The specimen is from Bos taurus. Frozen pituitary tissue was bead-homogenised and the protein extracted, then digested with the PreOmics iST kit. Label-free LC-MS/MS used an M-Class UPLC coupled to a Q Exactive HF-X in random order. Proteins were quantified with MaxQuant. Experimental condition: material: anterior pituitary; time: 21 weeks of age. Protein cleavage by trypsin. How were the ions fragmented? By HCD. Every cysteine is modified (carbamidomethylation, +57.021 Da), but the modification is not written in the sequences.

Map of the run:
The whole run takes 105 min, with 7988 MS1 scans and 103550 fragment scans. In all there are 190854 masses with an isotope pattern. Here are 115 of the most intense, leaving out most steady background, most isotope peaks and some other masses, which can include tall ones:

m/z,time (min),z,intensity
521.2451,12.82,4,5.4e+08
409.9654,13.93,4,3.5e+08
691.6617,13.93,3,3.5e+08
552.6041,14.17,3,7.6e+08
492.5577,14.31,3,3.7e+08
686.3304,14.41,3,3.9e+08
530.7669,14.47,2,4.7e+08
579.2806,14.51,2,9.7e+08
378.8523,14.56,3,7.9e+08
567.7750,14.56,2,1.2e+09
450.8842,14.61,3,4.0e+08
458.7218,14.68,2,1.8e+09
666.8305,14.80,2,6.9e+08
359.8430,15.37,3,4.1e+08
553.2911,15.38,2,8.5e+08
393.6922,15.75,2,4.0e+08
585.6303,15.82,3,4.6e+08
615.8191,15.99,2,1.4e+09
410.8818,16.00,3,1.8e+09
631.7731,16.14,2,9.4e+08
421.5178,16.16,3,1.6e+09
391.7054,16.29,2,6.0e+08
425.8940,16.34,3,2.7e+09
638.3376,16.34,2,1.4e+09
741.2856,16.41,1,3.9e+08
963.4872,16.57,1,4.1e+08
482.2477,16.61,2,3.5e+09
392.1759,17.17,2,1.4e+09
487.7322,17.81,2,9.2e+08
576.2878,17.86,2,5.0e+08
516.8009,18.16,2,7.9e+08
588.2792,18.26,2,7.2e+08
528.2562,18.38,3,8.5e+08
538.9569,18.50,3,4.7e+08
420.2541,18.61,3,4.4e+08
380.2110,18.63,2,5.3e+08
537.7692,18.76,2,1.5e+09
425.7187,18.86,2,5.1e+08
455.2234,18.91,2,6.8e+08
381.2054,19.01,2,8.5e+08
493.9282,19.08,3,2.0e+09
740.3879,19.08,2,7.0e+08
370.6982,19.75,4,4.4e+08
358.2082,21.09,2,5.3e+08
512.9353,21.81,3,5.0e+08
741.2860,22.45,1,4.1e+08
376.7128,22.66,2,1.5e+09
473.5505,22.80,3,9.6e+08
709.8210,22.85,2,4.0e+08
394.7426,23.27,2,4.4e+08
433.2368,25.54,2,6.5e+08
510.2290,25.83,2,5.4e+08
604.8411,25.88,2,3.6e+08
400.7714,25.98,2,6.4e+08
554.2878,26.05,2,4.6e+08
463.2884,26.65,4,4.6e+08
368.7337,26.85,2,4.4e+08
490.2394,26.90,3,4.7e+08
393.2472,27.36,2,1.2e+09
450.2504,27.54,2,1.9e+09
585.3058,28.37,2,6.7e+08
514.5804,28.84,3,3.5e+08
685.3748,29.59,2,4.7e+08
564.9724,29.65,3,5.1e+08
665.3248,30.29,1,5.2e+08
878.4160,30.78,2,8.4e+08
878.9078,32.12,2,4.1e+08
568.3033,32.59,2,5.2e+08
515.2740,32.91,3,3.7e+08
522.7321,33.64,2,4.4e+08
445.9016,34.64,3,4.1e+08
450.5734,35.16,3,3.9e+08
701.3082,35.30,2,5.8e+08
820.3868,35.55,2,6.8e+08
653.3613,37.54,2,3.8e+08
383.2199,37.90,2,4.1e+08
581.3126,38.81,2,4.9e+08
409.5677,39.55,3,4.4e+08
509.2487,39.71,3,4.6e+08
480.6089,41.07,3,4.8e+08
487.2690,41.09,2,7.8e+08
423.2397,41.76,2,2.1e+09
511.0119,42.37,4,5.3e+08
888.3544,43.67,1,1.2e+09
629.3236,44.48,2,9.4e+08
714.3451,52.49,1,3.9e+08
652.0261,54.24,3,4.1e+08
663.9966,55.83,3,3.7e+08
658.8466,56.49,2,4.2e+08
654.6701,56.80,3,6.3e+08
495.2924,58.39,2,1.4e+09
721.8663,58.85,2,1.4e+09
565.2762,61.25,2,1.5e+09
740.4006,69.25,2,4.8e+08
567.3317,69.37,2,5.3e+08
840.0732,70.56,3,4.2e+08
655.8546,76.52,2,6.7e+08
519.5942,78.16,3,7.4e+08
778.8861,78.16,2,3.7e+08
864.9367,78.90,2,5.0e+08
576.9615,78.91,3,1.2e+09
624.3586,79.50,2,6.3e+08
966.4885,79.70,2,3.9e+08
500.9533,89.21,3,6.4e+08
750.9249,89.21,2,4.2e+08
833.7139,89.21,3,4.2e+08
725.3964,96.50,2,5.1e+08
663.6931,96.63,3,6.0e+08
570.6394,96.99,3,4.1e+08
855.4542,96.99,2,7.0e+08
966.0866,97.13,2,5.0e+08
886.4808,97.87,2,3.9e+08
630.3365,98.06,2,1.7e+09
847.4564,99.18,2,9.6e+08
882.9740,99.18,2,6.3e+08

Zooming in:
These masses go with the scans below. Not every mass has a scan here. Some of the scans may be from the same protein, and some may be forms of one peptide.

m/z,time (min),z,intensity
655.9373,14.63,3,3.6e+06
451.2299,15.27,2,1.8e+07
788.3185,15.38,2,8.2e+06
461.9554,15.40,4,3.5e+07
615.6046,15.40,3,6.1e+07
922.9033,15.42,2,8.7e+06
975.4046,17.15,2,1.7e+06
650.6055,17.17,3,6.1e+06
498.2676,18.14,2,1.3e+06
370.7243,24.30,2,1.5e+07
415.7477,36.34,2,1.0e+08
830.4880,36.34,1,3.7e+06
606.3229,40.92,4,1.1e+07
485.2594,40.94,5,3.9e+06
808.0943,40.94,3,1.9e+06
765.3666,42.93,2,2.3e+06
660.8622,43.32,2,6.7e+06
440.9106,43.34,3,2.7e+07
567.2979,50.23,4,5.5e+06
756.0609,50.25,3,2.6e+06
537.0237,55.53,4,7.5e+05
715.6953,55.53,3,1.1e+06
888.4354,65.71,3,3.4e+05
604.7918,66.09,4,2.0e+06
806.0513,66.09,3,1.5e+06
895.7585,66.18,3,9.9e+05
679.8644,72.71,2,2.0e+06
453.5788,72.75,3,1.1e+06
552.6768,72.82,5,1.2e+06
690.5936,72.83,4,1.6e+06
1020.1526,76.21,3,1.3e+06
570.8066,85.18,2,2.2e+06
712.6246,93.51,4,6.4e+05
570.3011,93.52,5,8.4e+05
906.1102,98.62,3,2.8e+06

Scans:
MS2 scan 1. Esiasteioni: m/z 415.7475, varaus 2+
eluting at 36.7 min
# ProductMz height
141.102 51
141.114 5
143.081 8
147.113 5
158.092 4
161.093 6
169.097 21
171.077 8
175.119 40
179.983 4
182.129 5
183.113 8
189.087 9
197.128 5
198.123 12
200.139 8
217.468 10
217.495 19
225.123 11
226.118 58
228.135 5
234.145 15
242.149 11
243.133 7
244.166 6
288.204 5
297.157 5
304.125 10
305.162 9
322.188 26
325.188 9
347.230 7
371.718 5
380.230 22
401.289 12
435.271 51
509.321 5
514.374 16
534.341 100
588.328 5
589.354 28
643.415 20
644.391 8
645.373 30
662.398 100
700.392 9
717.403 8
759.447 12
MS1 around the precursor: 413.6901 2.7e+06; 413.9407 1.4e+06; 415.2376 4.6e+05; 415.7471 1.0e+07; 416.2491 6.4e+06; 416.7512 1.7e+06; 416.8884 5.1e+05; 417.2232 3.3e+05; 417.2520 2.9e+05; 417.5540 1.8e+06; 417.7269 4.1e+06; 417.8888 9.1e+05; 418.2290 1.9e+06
Peaks accounted for: 175.119 = y1 +R, 322.188 = y2 +F, 435.271 = y3 +L, 534.341 = y4 +V, 662.398 = y5 +Q, 759.447 = y6 +P, 380.230 = y6++, 169.097 = b2 +AP, 297.157 = b3 +Q, 158.092 = y1-NH3, 305.162 = y2-NH3, 645.373 = y5-NH3, 371.718 = y6-NH3++, 141.102 = a2, 198.123 = internal-PQ-CO, 200.139 = internal-QV-CO, 226.118 = internal-PQ, 228.135 = internal-QV, 325.188 = internal-PQV
Suggested sequence: APQVLFR, probability 0.99
From: Chromogranin-A (CHGA, P05059)

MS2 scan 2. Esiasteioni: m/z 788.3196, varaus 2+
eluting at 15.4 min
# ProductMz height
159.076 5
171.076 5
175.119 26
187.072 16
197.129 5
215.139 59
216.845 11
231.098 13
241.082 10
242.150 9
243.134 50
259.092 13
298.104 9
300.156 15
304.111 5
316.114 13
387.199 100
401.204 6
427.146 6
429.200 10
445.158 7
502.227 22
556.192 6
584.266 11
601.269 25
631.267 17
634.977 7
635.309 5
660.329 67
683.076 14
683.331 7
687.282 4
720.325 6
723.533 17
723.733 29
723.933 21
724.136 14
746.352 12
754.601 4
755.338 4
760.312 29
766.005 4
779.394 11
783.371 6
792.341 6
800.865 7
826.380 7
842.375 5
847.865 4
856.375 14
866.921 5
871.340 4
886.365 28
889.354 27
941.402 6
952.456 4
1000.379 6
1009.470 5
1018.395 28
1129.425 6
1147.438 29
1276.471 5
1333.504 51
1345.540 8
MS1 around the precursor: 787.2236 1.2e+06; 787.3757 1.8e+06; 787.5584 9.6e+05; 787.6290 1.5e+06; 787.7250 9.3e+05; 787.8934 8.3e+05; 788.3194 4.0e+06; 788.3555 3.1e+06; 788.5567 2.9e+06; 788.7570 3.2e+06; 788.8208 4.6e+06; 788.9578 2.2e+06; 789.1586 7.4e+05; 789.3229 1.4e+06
Peaks accounted for: 175.119 = y1 +R, 387.199 = y3 +PD, 502.227 = y4 +D, 631.267 = y5 +E, 760.312 = y6 +E, 889.354 = y7 +E, 1018.395 = y8 +E, 1147.438 = y9 +E, 1276.471 = y10 +E, 1333.504 = y11 +G, 243.134 = b2 +LE, 300.156 = b3 +G, 429.200 = b4 +E, 687.282 = b6 +EE, 871.340 = y7-H2O, 1000.379 = y8-H2O, 1129.425 = y9-H2O, 215.139 = a2, 401.204 = a4, 159.076 = internal-EG-CO, 187.072 = internal-EG, 231.098 = internal-EE-CO, 241.082 = internal-EE-H2O, 259.092 = internal-EE, 298.104 = internal-EGE-H2O, 316.114 = internal-EGE, 445.158 = internal-EGEE
Suggested sequence: LEGEEEEEEDPDR, probability 0.99
From: Chromogranin-A (CHGA, P05059)

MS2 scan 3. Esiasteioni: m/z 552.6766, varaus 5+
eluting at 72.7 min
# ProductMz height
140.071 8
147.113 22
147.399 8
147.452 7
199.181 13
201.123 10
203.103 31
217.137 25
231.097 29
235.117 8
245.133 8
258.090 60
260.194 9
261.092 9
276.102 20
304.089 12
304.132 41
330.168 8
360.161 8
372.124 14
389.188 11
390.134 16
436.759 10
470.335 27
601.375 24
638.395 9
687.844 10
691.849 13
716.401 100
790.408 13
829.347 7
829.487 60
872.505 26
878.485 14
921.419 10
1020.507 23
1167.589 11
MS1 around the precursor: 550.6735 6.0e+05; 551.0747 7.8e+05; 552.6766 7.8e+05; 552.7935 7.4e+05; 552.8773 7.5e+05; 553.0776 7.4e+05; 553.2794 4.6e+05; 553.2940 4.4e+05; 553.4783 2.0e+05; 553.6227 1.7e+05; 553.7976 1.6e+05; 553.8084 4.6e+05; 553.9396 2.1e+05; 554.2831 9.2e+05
Peaks accounted for: 147.113 = y1 +K, 260.194 = y2 +L, 638.395 = y5 +IQH, 872.505 = y7 +PH, 436.759 = y7++, 231.097 = b2 +TE, 330.168 = b3 +V, 921.419 = b8, 1020.507 = b9 +V, 1167.589 = b10 +F, 687.844 = y11-H2O++, 203.103 = a2, 372.124 = internal-EEM-H2O, 390.134 = internal-EEM
Suggested sequence: TEVVEHPEVFTVEEMMPHIQHLK, probability 0.90
From: Prolyl-tRNA synthetase associated domain-containing protein 1 (PRORSD1, A1A4Q2)

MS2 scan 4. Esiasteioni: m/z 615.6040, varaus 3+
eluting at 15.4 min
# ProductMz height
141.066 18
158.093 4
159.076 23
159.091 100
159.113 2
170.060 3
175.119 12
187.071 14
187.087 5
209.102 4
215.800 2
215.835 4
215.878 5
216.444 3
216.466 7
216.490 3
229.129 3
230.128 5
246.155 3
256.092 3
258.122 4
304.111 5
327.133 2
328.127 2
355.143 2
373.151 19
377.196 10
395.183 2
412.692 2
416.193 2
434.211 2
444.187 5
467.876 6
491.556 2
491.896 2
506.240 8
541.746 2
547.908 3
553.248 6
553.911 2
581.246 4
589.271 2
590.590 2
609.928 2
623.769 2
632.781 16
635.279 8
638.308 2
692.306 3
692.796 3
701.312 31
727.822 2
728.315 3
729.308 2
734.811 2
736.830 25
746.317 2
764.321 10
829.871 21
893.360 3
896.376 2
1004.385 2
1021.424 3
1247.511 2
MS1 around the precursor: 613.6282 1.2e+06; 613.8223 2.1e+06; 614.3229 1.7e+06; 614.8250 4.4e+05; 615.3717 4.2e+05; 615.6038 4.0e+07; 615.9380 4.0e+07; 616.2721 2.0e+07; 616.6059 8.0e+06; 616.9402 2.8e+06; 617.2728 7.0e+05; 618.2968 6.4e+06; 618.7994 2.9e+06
Peaks accounted for: 175.119 = y1 +R, 246.155 = y2 +A, 377.196 = y3 +M, 506.240 = y4 +E, 635.279 = y5 +E, 764.321 = y6 +E, 893.360 = y7 +E, 1021.424 = y8 +Q, 589.271 = y9++ +R, 632.781 = y10++ +S, 701.312 = y11++ +H, 736.830 = y12++ +A, 491.556 = y12+++, 829.871 = y13++ +W, 187.071 = b2 +GE, 373.151 = b3 +W, 444.187 = b4 +A, 581.246 = b5 +H, 412.692 = b7++ +SR, 734.811 = b12++, 158.093 = y1-NH3, 229.129 = y2-NH3, 746.317 = y6-H2O, 1004.385 = y8-NH3, 623.769 = y10-H2O++, 692.306 = y11-H2O++, 692.796 = y11-NH3++, 727.822 = y12-H2O++, 728.315 = y12-NH3++, 355.143 = b3-H2O, 159.076 = a2, 416.193 = a4, 553.248 = a5, 609.928 = precursor-NH3+++, 209.102 = internal-AH, 230.128 = internal-WA-CO, 258.122 = internal-WA, 395.183 = internal-WAH, 159.091 = Imm-W
Suggested sequence: GEWAHSRQEEEEMAR, probability 0.99
From: Chromogranin-A (CHGA, P05059)

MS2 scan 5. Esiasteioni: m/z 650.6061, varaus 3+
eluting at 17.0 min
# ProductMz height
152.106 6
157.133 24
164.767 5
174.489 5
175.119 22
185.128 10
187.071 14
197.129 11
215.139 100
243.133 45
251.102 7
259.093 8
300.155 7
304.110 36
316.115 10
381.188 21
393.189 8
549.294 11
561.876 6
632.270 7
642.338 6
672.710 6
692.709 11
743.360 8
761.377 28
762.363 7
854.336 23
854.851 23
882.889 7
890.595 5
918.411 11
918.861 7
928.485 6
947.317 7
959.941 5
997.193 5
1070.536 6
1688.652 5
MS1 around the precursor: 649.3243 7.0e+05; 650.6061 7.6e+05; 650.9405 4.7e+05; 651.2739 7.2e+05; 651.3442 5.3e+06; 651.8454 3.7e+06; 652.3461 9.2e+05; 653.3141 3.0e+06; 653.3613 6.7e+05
Against scan 2, this peptide measures about 374.17 Da heavier. Recurring here: that scan's b2, b3 and y1. Shifted by that mass: scan 2's y3 to 761.377 (y6 here).
Peaks accounted for: 175.119 = y1 +R, 393.189 = y3 +SM, 549.294 = y4 +R, 761.377 = y6 +PD, 381.188 = y6++, 632.270 = y10++, 854.336 = y14++, 918.861 = y15++ +E, 243.133 = b2 +LE, 300.155 = b3 +G, 743.360 = y6-H2O, 215.139 = a2, 187.071 = internal-EG, 259.093 = internal-EE, 316.115 = internal-EGE
Suggested sequence: LEGEEEEEEDPDRSMR, probability 0.99
From: Chromogranin-A (CHGA, P05059)

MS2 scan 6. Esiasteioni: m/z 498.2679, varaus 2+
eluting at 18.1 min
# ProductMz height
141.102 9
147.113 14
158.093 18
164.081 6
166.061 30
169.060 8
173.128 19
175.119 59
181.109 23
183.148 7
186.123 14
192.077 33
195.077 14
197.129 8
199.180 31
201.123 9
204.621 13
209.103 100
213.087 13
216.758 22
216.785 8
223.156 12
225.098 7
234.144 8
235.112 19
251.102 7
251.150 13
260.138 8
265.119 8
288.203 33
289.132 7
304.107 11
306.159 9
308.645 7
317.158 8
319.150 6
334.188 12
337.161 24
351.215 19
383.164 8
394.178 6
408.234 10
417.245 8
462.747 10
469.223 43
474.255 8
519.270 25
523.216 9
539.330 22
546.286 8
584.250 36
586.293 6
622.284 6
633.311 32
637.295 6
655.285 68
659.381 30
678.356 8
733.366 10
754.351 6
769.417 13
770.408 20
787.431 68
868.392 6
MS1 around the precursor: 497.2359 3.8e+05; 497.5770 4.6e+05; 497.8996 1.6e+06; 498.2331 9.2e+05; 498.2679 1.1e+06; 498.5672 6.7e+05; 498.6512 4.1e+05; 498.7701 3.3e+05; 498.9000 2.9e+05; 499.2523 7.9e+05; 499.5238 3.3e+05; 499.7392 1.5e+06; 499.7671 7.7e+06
Peaks accounted for: 175.119 = y1 +R, 288.203 = y2 +L, 417.245 = y3 +E, 546.286 = y4 +E, 787.431 = y6 +QL, 462.747 = y7++ +H, 209.103 = b2 +AH, 337.161 = b3 +Q, 158.093 = y1-NH3, 769.417 = y6-H2O, 770.408 = y6-NH3, 319.150 = b3-H2O, 181.109 = a2
Suggested sequence: AHQLEELR, probability 0.99
From: Chromogranin-A (CHGA, P05059)

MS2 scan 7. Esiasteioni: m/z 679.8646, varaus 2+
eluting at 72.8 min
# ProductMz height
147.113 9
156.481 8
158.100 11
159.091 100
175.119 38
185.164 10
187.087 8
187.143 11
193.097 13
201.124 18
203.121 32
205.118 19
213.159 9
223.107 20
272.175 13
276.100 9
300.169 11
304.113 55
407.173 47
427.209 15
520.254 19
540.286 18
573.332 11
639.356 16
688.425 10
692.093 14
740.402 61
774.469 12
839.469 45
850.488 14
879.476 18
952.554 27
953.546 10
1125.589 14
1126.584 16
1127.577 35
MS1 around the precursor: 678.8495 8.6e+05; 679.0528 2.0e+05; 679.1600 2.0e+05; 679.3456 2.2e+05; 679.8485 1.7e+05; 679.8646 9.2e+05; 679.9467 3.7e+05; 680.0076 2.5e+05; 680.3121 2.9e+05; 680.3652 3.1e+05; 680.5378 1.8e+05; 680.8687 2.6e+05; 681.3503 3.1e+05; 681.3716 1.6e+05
Peaks accounted for: 175.119 = y1 +R, 540.286 = y4 +LHD, 639.356 = y5 +V, 740.402 = y6 +T, 839.469 = y7 +V, 952.554 = y8 +L, 407.173 = b3 +GYW, 520.254 = b4 +L, 193.097 = a2, 185.164 = internal-LV-CO, 201.124 = internal-VT, 213.159 = internal-LV, 272.175 = internal-WL-CO, 300.169 = internal-WL, 159.091 = Imm-W
Suggested sequence: GYWLVTVLHDR, probability 0.99
From: Prolyl-tRNA synthetase associated domain-containing protein 1 (PRORSD1, A1A4Q2)

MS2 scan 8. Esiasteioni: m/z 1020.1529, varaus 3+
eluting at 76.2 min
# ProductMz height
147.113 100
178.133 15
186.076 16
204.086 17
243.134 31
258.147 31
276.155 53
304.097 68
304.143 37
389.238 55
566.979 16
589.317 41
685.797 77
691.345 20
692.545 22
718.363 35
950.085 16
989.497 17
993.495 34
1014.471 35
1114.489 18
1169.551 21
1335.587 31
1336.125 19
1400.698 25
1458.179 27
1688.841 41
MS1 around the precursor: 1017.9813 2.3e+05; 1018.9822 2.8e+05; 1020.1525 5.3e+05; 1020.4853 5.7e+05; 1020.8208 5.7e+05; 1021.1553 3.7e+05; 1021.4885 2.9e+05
Peaks accounted for: 147.113 = y1 +K, 276.155 = y2 +E, 389.238 = y3 +L, 589.317 = y5 +AE, 718.363 = y6 +E, 989.497 = y9 +SAI, 1688.841 = y15, 1400.698 = y25++, 685.797 = b12++, 1114.489 = b20++, 1335.587 = b24++, 258.147 = y2-H2O, 1014.471 = precursor-NH3+++, 243.134 = internal-EL
Suggested sequence: EEEGSANRRPEDQELESLSAIEAELEK, probability 0.90
From: Chromogranin-A (CHGA, P05059)

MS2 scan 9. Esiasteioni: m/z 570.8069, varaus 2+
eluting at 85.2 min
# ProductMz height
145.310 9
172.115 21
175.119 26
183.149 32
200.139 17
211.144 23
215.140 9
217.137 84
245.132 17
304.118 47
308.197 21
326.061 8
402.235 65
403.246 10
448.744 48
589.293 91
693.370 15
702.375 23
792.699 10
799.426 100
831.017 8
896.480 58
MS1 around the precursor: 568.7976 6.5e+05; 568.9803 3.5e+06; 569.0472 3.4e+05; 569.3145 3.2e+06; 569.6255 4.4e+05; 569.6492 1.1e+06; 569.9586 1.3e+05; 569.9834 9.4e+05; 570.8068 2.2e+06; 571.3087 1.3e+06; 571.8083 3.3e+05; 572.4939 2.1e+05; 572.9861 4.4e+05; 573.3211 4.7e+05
Peaks accounted for: 175.119 = y1 +R, 589.293 = y4 +PMW, 702.375 = y5 +L, 799.426 = y6 +P, 896.480 = y7 +P, 448.744 = y7++, 245.132 = b2 +ML, 217.137 = a2, 183.149 = internal-LP-CO, 211.144 = internal-LP, 308.197 = internal-LPP
Suggested sequence: MLPPLPMWR, probability 0.99
From: RNA-binding protein with serine-rich domain 1 (RNPS1, A6QR16)

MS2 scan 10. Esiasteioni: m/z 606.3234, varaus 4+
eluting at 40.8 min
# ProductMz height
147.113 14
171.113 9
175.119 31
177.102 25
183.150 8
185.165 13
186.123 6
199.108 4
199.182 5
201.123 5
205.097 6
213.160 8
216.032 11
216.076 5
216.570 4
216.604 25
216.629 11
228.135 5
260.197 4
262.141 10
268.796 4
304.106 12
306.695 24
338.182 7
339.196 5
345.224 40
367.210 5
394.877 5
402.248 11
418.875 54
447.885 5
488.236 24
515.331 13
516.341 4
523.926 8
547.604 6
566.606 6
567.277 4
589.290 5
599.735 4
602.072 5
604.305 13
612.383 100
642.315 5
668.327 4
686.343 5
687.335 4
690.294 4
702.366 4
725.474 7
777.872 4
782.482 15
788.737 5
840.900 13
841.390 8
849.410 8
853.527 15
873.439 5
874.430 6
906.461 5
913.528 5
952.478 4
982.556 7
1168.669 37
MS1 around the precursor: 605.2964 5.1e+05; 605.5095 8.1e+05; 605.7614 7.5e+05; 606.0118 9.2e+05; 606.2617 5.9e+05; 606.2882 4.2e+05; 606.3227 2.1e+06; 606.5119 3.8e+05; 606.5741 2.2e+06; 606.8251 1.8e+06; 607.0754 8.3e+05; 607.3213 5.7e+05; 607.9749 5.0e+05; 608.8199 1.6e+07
Peaks accounted for: 175.119 = y1 +R, 402.248 = y3 +QV, 515.331 = y4 +L, 612.383 = y5 +P, 306.695 = y5++, 725.474 = y6 +L, 782.482 = y7 +G, 853.527 = y8 +A, 1168.669 = y11 +SVE, 418.875 = b10+++, 447.885 = b11+++ +S, 523.926 = b13+++ +VE, 547.604 = b14+++ +A, 849.410 = b15++ +G, 566.606 = b15+++, 604.305 = b16+++ +L, 840.900 = b15-NH3++, 602.072 = precursor-NH3++++, 171.113 = internal-GL, 228.135 = internal-QV
Suggested sequence: RGWRPNSREDSVEAGLPLQVR, probability 0.99
From: Chromogranin-A (CHGA, P05059)

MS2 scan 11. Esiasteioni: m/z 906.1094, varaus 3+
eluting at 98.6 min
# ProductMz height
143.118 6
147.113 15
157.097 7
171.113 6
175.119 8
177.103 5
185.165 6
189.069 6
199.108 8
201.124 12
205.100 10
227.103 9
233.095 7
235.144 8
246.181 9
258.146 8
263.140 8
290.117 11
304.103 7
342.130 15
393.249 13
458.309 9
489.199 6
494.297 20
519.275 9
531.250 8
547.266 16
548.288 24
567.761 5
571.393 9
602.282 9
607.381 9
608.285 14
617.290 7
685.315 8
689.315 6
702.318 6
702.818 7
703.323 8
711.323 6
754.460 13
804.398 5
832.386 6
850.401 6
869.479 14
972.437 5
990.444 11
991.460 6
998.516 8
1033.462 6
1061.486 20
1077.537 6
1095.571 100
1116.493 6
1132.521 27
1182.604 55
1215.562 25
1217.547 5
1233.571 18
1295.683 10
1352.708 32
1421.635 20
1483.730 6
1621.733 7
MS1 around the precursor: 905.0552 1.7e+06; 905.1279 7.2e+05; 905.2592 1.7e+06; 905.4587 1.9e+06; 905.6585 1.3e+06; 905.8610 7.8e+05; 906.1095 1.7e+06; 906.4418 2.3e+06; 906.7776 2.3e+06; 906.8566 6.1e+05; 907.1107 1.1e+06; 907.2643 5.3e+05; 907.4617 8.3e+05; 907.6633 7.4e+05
Peaks accounted for: 147.113 = y1 +K, 246.181 = y2 +V, 393.249 = y3 +F, 494.297 = y4 +T, 607.381 = y5 +L, 869.479 = y7 +DF, 998.516 = y8 +E, 1095.571 = y9 +P, 548.288 = y9++, 1182.604 = y10 +S, 1295.683 = y11 +L, 1352.708 = y12 +G, 263.140 = b2 +VY, 547.266 = b4 +FH, 990.444 = b8, 1061.486 = b9 +A, 531.250 = b9++, 1132.521 = b10 +A, 1233.571 = b11 +T, 617.290 = b11++, 1421.635 = b13 +MG, 711.323 = b13++, 1621.733 = b15 +LS, 972.437 = b8-H2O, 1215.562 = b11-H2O, 608.285 = b11-H2O++, 702.318 = b13-H2O++, 235.144 = a2, 143.118 = internal-GL-CO, 171.113 = internal-GL, 189.069 = internal-MG, 199.108 = internal-PE-CO, 201.124 = internal-LS, 205.100 = internal-MT-CO, 227.103 = internal-PE, 233.095 = internal-MT, 258.146 = internal-GLS, 290.117 = internal-TMG, 342.130 = internal-PED, 489.199 = internal-PEDF, 602.282 = internal-PEDFL, 702.818 = b13-H2O++ isotope, 703.323 = b13-H2O++ 2nd isotope
Suggested sequence: VYFHPMTNAATMGLSPEDFLTFVK, probability 0.99
From: Prolyl-tRNA synthetase associated domain-containing protein 1 (PRORSD1, A1A4Q2)

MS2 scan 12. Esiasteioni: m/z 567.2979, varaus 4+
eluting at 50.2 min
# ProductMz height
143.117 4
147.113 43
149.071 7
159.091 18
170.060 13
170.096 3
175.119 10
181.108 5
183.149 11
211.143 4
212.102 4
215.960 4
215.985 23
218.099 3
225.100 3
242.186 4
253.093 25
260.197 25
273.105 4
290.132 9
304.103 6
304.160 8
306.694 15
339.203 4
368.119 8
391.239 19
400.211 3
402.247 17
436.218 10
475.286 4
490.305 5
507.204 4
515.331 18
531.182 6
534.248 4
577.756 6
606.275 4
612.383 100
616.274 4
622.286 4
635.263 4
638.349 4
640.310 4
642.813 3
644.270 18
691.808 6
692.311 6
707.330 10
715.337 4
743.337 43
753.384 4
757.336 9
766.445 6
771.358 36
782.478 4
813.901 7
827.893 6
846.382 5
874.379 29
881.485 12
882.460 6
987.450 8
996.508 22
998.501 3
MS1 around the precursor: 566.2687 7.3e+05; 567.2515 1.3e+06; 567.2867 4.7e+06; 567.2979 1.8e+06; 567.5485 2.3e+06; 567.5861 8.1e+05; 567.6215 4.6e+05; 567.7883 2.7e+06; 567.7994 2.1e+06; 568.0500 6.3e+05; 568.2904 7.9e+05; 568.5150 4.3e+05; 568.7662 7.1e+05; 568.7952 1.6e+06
Against scan 10, this peptide measures about 156.10 Da lighter. Shared peaks include that scan's y1, y3, y4, y5 and y5++. Moved by the same mass, divided by the ion's charge: scan 10's b15++ to 771.358 (b14++ here).
Peaks accounted for: 175.119 = y1 +R, 402.247 = y3 +QV, 515.331 = y4 +L, 612.383 = y5 +P, 306.694 = y5++, 400.211 = b3 +GWR, 642.813 = b11++, 707.330 = b12++ +E, 771.358 = b14++ +AG, 827.893 = b15++ +L, 339.203 = internal-PLQ, 159.091 = Imm-W
Suggested sequence: GWRPNSREDSVEAGLPLQVR, probability 0.90
From: Chromogranin-A (CHGA, P05059)
Probable co-eluting peptide: HDDYLVMLK [z=2] - 147.113 = y1, 253.093 = b2, 260.197 = y2, 368.119 = b3, 391.239 = y3, 490.305 = y4, 531.182 = b4, 644.270 = b5, 743.337 = b6, 874.379 = b7, 881.485 = y7, 996.508 = y8

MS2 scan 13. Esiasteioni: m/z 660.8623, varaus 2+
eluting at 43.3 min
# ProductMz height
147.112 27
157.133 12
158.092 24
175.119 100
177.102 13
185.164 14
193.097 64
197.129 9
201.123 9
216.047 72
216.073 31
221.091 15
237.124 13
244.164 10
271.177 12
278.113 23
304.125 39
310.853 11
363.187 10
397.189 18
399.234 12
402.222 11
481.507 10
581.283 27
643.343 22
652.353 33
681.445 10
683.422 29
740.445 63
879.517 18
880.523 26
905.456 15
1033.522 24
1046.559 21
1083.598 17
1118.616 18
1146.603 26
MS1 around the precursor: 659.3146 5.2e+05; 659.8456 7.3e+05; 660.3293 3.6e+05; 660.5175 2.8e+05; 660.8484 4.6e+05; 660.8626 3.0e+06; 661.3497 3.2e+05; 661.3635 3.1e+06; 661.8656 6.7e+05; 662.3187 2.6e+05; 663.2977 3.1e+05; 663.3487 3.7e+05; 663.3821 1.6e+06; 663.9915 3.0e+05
Peaks accounted for: 175.119 = y1 +R, 683.422 = y6, 740.445 = y7 +G, 221.091 = b2 +GY, 278.113 = b3 +G, 581.283 = b5 +FR, 905.456 = b9, 1033.522 = b10 +Q, 1146.603 = b11 +L, 158.092 = y1-NH3, 271.177 = y2-NH3, 399.234 = y3-NH3, 879.517 = y8-NH3, 1083.598 = y10-NH3, 193.097 = a2, 1118.616 = a11, 652.353 = precursor-NH3++
Suggested sequence: GYGFRGPGLQLR, probability 0.99
From: Chromogranin-A (CHGA, P05059)

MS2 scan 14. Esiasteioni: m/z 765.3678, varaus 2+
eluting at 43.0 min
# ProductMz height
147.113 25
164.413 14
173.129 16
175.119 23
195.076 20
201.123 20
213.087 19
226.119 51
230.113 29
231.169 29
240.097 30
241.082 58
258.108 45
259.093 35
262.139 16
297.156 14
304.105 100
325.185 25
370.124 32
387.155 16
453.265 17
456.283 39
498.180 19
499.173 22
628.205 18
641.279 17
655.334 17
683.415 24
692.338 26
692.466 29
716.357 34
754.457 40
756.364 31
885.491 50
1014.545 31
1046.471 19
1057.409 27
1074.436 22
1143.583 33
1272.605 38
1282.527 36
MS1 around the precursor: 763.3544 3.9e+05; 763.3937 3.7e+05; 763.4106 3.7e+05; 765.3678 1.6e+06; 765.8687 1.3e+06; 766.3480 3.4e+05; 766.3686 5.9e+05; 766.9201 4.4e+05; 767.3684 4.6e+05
Peaks accounted for: 231.169 = y2 +VL, 456.283 = y4 +PQ, 683.415 = y6 +RA, 754.457 = y7 +A, 885.491 = y8 +M, 1014.545 = y9 +E, 1143.583 = y10 +E, 1272.605 = y11 +E, 258.108 = b2 +QE, 387.155 = b3 +E, 1074.436 = b9, 692.338 = y12-H2O++, 240.097 = b2-H2O, 241.082 = b2-NH3, 370.124 = b3-NH3, 498.180 = b4-H2O, 499.173 = b4-NH3, 628.205 = b5-NH3, 1057.409 = b9-NH3, 1282.527 = b11-NH3, 641.279 = b11-H2O++, 230.113 = a2, 756.364 = precursor-H2O++, 226.119 = internal-PQ, 259.093 = internal-EE, 297.156 = internal-APQ, 325.185 = internal-PQV
Suggested sequence: QEEEEMARAPQVL, probability 0.99
From: Chromogranin-A (CHGA, P05059)

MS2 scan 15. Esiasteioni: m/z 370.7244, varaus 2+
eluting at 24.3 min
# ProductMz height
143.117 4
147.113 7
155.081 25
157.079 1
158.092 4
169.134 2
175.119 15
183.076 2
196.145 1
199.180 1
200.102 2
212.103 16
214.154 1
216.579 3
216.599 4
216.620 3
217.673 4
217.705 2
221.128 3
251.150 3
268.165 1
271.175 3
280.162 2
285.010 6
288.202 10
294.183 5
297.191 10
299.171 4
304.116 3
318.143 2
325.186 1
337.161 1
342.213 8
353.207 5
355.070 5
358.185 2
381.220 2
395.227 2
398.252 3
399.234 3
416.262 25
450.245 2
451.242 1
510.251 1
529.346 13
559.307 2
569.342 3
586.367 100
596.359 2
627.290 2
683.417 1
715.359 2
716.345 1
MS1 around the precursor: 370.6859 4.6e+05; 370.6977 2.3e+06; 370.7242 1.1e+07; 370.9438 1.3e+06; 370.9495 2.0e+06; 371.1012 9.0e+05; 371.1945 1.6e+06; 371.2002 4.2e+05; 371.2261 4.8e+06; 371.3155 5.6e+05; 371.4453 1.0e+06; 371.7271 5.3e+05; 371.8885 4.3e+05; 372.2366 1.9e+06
Relative to scan 13, the neutral mass is about 580.28 Da lighter. Shared peaks include scan 13's y1 and y6. Shifted by that mass: that scan's b9 to 325.186 (b4 here).
Peaks accounted for: 175.119 = y1 +R, 288.202 = y2 +L, 416.262 = y3 +Q, 529.346 = y4 +L, 586.367 = y5 +G, 683.417 = y6 +P, 342.213 = y6++, 155.081 = b2 +GP, 212.103 = b3 +G, 325.186 = b4 +L, 158.092 = y1-NH3, 271.175 = y2-NH3, 398.252 = y3-H2O, 399.234 = y3-NH3, 569.342 = y5-NH3, 297.191 = a4, 268.165 = internal-PGL, 299.171 = internal-GLQ
Suggested sequence: GPGLQLR, probability 0.99
From: Chromogranin-A (CHGA, P05059)

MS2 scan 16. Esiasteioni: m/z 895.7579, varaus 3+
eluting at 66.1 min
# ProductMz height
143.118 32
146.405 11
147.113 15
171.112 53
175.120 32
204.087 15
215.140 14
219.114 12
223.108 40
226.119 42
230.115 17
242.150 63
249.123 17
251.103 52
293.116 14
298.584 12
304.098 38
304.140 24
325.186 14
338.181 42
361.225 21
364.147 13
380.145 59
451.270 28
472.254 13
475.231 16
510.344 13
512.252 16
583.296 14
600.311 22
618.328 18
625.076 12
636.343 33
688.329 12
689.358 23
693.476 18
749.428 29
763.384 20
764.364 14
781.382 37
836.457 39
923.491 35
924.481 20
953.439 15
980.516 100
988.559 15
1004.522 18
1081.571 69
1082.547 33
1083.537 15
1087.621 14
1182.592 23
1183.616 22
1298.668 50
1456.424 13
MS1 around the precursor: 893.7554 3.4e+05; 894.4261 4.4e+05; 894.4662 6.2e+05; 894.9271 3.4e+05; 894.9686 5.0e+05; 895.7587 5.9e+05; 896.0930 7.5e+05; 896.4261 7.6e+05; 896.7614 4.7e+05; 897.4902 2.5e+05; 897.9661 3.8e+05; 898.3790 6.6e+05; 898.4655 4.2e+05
Peaks accounted for: 175.120 = y1 +R, 338.181 = y2 +Y, 451.270 = y3 +I, 636.343 = y5 +NA, 749.428 = y6 +L, 836.457 = y7 +S, 923.491 = y8 +S, 980.516 = y9 +G, 1081.571 = y10 +T, 1182.592 = y11 +T, 171.112 = b2 +AV, 242.150 = b3 +A, 618.328 = b6 +FTQ, 781.382 = b7 +Y, 583.296 = y11-NH3++, 472.254 = b5-H2O, 600.311 = b6-H2O, 763.384 = b7-H2O, 764.364 = b7-NH3, 143.118 = a2, 219.114 = internal-AF, 223.108 = internal-YS-CO, 226.119 = internal-PQ, 230.115 = internal-TQ, 249.123 = internal-FT, 251.103 = internal-YS
Suggested sequence: AVAFTQYPQYSCSTTGSSLNAIYR, probability 0.99
From: Ferrochelatase, mitochondrial (FECH, P22600)

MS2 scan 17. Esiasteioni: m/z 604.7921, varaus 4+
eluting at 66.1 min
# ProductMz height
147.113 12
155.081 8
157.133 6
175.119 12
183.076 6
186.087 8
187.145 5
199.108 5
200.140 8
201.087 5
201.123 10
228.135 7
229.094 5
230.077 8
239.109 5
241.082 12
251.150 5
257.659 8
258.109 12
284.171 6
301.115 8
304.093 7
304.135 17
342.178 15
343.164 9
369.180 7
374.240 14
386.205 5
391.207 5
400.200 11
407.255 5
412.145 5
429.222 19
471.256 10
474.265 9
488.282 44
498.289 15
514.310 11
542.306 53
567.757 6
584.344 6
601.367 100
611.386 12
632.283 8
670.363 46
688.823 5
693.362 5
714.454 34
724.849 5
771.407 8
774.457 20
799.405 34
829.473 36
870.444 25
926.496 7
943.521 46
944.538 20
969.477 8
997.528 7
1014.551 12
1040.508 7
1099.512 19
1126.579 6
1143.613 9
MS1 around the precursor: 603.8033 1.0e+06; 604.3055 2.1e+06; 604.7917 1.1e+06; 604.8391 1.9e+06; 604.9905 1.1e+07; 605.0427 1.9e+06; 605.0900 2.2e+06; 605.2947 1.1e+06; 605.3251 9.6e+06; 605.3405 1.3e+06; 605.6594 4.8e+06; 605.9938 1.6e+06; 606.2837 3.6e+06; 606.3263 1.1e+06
Peaks accounted for: 175.119 = y1 +R, 474.265 = y4 +GLE, 567.757 = y9++, 632.283 = y10++ +E, 688.823 = y11++ +I, 400.200 = b3 +YVH, 969.477 = b8, 1040.508 = b9 +A, 693.362 = b6-H2O
Suggested sequence: YVHPLTEEAIEEMERDGLER, probability 0.90
From: Ferrochelatase, mitochondrial (FECH, P22600)
Probable co-eluting peptide: GRNTLQEANDILNNLK [z=3] - 147.113 = y1, 374.240 = y3, 429.222 = b4, 488.282 = y4, 542.306 = b5, 601.367 = y5, 670.363 = b6, 714.454 = y6, 799.405 = b7, 829.473 = y7, 870.444 = b8, 943.521 = y8, 1014.551 = y9, 1099.512 = b10

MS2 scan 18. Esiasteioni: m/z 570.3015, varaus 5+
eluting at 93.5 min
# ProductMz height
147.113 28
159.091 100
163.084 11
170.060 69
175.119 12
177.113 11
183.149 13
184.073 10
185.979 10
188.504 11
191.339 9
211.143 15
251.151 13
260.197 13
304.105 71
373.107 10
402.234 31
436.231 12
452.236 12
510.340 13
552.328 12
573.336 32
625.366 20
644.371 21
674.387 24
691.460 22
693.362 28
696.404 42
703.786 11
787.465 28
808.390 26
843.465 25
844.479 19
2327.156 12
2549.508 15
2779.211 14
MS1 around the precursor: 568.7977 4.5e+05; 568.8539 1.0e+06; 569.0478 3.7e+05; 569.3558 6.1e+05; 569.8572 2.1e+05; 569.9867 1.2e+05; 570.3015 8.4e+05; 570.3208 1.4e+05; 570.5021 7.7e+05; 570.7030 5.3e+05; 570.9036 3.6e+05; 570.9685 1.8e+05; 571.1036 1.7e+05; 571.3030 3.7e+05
Peaks accounted for: 147.113 = y1 +K, 260.197 = y2 +L, 510.340 = y4 +HI, 625.366 = y5 +D, 696.404 = y6 +A, 843.465 = y7 +F, 159.091 = Imm-W
Suggested sequence: WSTIDRWPTHPLLIQCFADHILK, probability 0.90
From: Ferrochelatase, mitochondrial (FECH, P22600)

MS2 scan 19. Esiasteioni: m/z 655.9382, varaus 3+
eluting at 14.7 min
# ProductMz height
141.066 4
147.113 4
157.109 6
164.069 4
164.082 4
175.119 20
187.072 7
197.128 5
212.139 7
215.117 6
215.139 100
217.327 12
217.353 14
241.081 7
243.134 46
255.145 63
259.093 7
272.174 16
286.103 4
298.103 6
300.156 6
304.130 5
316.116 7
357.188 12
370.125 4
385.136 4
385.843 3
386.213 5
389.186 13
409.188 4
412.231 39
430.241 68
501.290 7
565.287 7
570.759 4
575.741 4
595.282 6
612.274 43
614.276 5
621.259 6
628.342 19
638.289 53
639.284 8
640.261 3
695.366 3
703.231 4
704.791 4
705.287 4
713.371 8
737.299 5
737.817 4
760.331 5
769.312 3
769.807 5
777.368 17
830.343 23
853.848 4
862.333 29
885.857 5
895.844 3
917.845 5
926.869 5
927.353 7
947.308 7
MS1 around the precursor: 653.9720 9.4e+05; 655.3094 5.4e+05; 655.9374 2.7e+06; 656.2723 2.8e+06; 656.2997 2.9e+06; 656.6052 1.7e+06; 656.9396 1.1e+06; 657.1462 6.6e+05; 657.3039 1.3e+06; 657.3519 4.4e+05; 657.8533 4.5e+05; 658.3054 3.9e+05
Compared with scan 5, this peptide measures about 16.00 Da heavier. The peaks in common include that scan's b2, b3 and y1. Moved by the same mass, divided by the ion's charge: scan 5's y3 to 409.188, y4 to 565.287, y6 to 777.368, y6++ to 389.186, y10++ to 640.261.
Peaks accounted for: 175.119 = y1 +R, 409.188 = y3 +SM[Oxidation], 565.287 = y4 +R, 777.368 = y6 +PD, 389.186 = y6++, 575.741 = y9++ +EED, 640.261 = y10++ +E, 704.791 = y11++ +E, 769.312 = y12++ +E, 862.333 = y14++ +GE, 926.869 = y15++ +E, 243.134 = b2 +LE, 300.156 = b3 +G, 157.109 = y1-H2O, 501.290 = y4-CH4SO, 713.371 = y6-CH4SO, 760.331 = y6-NH3, 357.188 = y6-CH4SO++, 830.343 = y14-CH4SO++, 917.845 = y15-H2O++, 927.353 = b8-H2O, 215.139 = a2, 298.103 = internal-EGE-H2O, 316.116 = internal-EGE, 705.287 = y11++ isotope, 769.807 = y12++ isotope
Suggested sequence: LEGEEEEEEDPDRSM[Oxidation]R, probability 0.99
From: Chromogranin-A (CHGA, P05059)

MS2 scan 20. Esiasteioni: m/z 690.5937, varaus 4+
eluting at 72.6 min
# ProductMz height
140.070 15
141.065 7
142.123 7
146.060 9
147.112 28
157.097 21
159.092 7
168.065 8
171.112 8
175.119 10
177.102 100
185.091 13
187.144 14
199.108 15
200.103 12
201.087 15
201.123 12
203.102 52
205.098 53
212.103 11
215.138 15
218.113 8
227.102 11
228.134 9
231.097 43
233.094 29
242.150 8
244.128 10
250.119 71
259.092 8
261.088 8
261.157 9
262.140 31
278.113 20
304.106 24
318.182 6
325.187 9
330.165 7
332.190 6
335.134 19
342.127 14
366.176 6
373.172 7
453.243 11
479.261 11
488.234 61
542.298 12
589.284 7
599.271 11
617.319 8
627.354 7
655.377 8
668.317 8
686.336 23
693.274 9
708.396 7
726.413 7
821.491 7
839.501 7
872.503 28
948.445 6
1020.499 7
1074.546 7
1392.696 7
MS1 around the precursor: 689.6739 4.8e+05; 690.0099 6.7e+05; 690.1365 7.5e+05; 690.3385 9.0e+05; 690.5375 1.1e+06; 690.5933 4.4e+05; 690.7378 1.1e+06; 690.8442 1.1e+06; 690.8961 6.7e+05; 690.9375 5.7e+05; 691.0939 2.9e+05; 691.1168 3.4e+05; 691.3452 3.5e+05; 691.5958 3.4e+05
The same neutral mass as scan 3, at another charge and at about the same time. Shared peaks include that scan's b2, b3, b9, y1 and y7.
Peaks accounted for: 147.112 = y1 +K, 872.503 = y7, 231.097 = b2 +TE, 330.165 = b3 +V, 1020.499 = b9, 203.102 = a2, 686.336 = precursor-NH3++++
Suggested sequence: TEVVEHPEVFTVEEMMPHIQHLK, probability 0.90
From: Prolyl-tRNA synthetase associated domain-containing protein 1 (PRORSD1, A1A4Q2)

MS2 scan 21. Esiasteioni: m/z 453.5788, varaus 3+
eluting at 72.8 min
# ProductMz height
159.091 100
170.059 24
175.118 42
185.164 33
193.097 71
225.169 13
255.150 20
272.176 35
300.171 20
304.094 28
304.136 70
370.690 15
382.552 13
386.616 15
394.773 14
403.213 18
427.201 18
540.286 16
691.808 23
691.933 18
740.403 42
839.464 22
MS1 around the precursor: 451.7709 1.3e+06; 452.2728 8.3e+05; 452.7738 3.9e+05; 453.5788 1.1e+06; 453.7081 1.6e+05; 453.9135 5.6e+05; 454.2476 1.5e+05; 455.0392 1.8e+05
The same neutral mass as scan 7, at another charge and at about the same time. Recurring here: scan 7's y1, y4, y6 and y7.
Peaks accounted for: 175.118 = y1 +R, 427.201 = y3 +HD, 540.286 = y4 +L, 740.403 = y6 +TV, 839.464 = y7 +V, 193.097 = a2, 272.176 = internal-WL-CO, 300.171 = internal-WL, 159.091 = Imm-W
Suggested sequence: GYWLVTVLHDR, probability 0.99
From: Prolyl-tRNA synthetase associated domain-containing protein 1 (PRORSD1, A1A4Q2)

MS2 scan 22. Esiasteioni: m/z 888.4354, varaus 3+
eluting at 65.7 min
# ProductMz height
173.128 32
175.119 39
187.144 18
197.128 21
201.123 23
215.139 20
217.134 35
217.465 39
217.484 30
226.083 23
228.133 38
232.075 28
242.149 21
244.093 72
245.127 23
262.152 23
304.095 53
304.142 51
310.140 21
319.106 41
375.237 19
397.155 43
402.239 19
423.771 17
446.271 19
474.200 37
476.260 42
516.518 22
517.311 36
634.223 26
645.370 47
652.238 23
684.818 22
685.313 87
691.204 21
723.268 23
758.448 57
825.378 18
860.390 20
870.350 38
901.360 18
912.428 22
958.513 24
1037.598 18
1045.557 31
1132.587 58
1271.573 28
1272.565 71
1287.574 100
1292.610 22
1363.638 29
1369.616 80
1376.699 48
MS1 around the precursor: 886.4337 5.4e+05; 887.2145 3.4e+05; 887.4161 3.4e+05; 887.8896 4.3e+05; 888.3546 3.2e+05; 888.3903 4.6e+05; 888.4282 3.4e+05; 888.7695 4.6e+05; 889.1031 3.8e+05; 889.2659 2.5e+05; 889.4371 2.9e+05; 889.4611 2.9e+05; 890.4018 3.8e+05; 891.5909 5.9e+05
Peaks accounted for: 175.119 = y1 +R, 262.152 = y2 +S, 375.237 = y3 +L, 446.271 = y4 +A, 517.311 = y5 +A, 645.370 = y6 +Q, 758.448 = y7 +I, 958.513 = y9 +AE, 1045.557 = y10 +S, 1132.587 = y11 +S, 1376.699 = y13 +PF, 215.139 = b2 +LT, 1287.574 = b11, 245.127 = y2-NH3, 197.128 = b2-H2O, 187.144 = a2
Suggested sequence: LTESVNRDNEEPFSSAEIQAALSR, probability 0.99
From: DNA replication licensing factor MCM3 (MCM3, A4FUD9)

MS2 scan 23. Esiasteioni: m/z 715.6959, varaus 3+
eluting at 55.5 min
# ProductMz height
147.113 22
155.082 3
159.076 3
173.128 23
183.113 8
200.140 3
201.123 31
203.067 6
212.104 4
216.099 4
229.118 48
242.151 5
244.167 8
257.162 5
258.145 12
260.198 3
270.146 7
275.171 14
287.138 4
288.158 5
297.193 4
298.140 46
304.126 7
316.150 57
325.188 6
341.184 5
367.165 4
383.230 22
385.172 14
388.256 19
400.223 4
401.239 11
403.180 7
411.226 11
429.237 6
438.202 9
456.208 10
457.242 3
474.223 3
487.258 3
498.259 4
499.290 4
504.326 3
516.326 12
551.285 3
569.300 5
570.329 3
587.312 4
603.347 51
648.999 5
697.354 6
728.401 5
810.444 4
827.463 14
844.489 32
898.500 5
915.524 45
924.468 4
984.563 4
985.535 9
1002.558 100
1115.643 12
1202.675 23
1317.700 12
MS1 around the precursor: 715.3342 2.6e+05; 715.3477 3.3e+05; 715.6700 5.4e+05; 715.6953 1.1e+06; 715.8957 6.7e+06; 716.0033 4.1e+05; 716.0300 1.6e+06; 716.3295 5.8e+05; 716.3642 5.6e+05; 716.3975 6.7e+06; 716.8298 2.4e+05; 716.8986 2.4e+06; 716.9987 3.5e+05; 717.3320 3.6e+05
Peaks accounted for: 147.113 = y1 +K, 244.167 = y2 +P, 270.146 = y5++ +GTH, 924.468 = y17++, 201.123 = b2 +LS, 183.113 = b2-H2O, 173.128 = a2
Suggested sequence: LSPGGLLADTWTHQEGTHPK, probability 0.90
From: Serine/threonine-protein kinase TBK1 (TBK1, A0AAA9TWW0)
Probable co-eluting peptide: IDSLSAQLSQLQK [z=2] - 229.118 = b2, 275.171 = y2, 316.150 = b3, 388.256 = y3, 429.237 = b4, 603.347 = y5, 844.489 = y7, 915.524 = y8, 1002.558 = y9, 1115.643 = y10, 1202.675 = y11, 1317.700 = y12

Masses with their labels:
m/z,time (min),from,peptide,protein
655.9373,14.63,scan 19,LEGEEEEEEDPDRSM[Oxidation]R,CHGA
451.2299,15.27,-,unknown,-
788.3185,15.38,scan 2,LEGEEEEEEDPDR,CHGA
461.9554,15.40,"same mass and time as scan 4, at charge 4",GEWAHSRQEEEEMAR,CHGA
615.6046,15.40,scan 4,GEWAHSRQEEEEMAR,CHGA
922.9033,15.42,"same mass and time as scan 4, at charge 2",GEWAHSRQEEEEMAR,CHGA
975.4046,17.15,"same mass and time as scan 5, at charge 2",LEGEEEEEEDPDRSMR,CHGA
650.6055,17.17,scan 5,LEGEEEEEEDPDRSMR,CHGA
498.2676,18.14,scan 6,AHQLEELR,CHGA
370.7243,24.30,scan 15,GPGLQLR,CHGA
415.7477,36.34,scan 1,APQVLFR,CHGA
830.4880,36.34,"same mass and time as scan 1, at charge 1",APQVLFR,CHGA
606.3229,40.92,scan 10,RGWRPNSREDSVEAGLPLQVR,CHGA
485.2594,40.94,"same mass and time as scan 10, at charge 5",RGWRPNSREDSVEAGLPLQVR,CHGA
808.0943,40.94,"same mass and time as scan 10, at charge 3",RGWRPNSREDSVEAGLPLQVR,CHGA
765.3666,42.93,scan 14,QEEEEMARAPQVL,CHGA
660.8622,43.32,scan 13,GYGFRGPGLQLR,CHGA
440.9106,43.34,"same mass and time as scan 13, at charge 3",GYGFRGPGLQLR,CHGA
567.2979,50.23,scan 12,GWRPNSREDSVEAGLPLQVR,CHGA
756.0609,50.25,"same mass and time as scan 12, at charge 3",GWRPNSREDSVEAGLPLQVR,CHGA
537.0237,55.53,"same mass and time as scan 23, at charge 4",LSPGGLLADTWTHQEGTHPK,TBK1
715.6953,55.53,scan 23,LSPGGLLADTWTHQEGTHPK,TBK1
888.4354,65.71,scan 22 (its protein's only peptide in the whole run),LTESVNRDNEEPFSSAEIQAALSR,MCM3 (rests on one peptide)
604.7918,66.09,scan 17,YVHPLTEEAIEEMERDGLER,FECH
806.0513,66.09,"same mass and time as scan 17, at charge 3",YVHPLTEEAIEEMERDGLER,FECH
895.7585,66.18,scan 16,AVAFTQYPQYSCSTTGSSLNAIYR,FECH
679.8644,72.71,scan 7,GYWLVTVLHDR,PRORSD1
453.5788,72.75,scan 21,GYWLVTVLHDR,PRORSD1
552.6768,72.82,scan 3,TEVVEHPEVFTVEEMMPHIQHLK,PRORSD1
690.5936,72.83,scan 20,TEVVEHPEVFTVEEMMPHIQHLK,PRORSD1
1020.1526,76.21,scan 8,EEEGSANRRPEDQELESLSAIEAELEK,CHGA
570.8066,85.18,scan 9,MLPPLPMWR,RNPS1
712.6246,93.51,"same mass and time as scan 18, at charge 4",WSTIDRWPTHPLLIQCFADHILK,FECH
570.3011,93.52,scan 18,WSTIDRWPTHPLLIQCFADHILK,FECH
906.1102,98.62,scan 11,VYFHPMTNAATMGLSPEDFLTFVK,PRORSD1

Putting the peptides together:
- Scans 1, 2, 4, 5, 6, 8, 10, 12, 13, 14, 15 and 19: 11 peptides of Chromogranin-A (CHGA, P05059). These scans cover residues 290-311, 350-365, 372-404, 412-438 and 440-447 of its 449 residues.
- Scans 3, 7, 11, 20 and 21: 3 peptides of Prolyl-tRNA synthetase associated domain-containing protein 1 (PRORSD1, A1A4Q2). These scans cover residues 21-43, 59-69 and 134-157 of its 171 residues.
- Scans 16, 17 and 18: 3 peptides of Ferrochelatase, mitochondrial (FECH, P22600). These scans cover residues 158-201 and 214-236 of its 416 residues.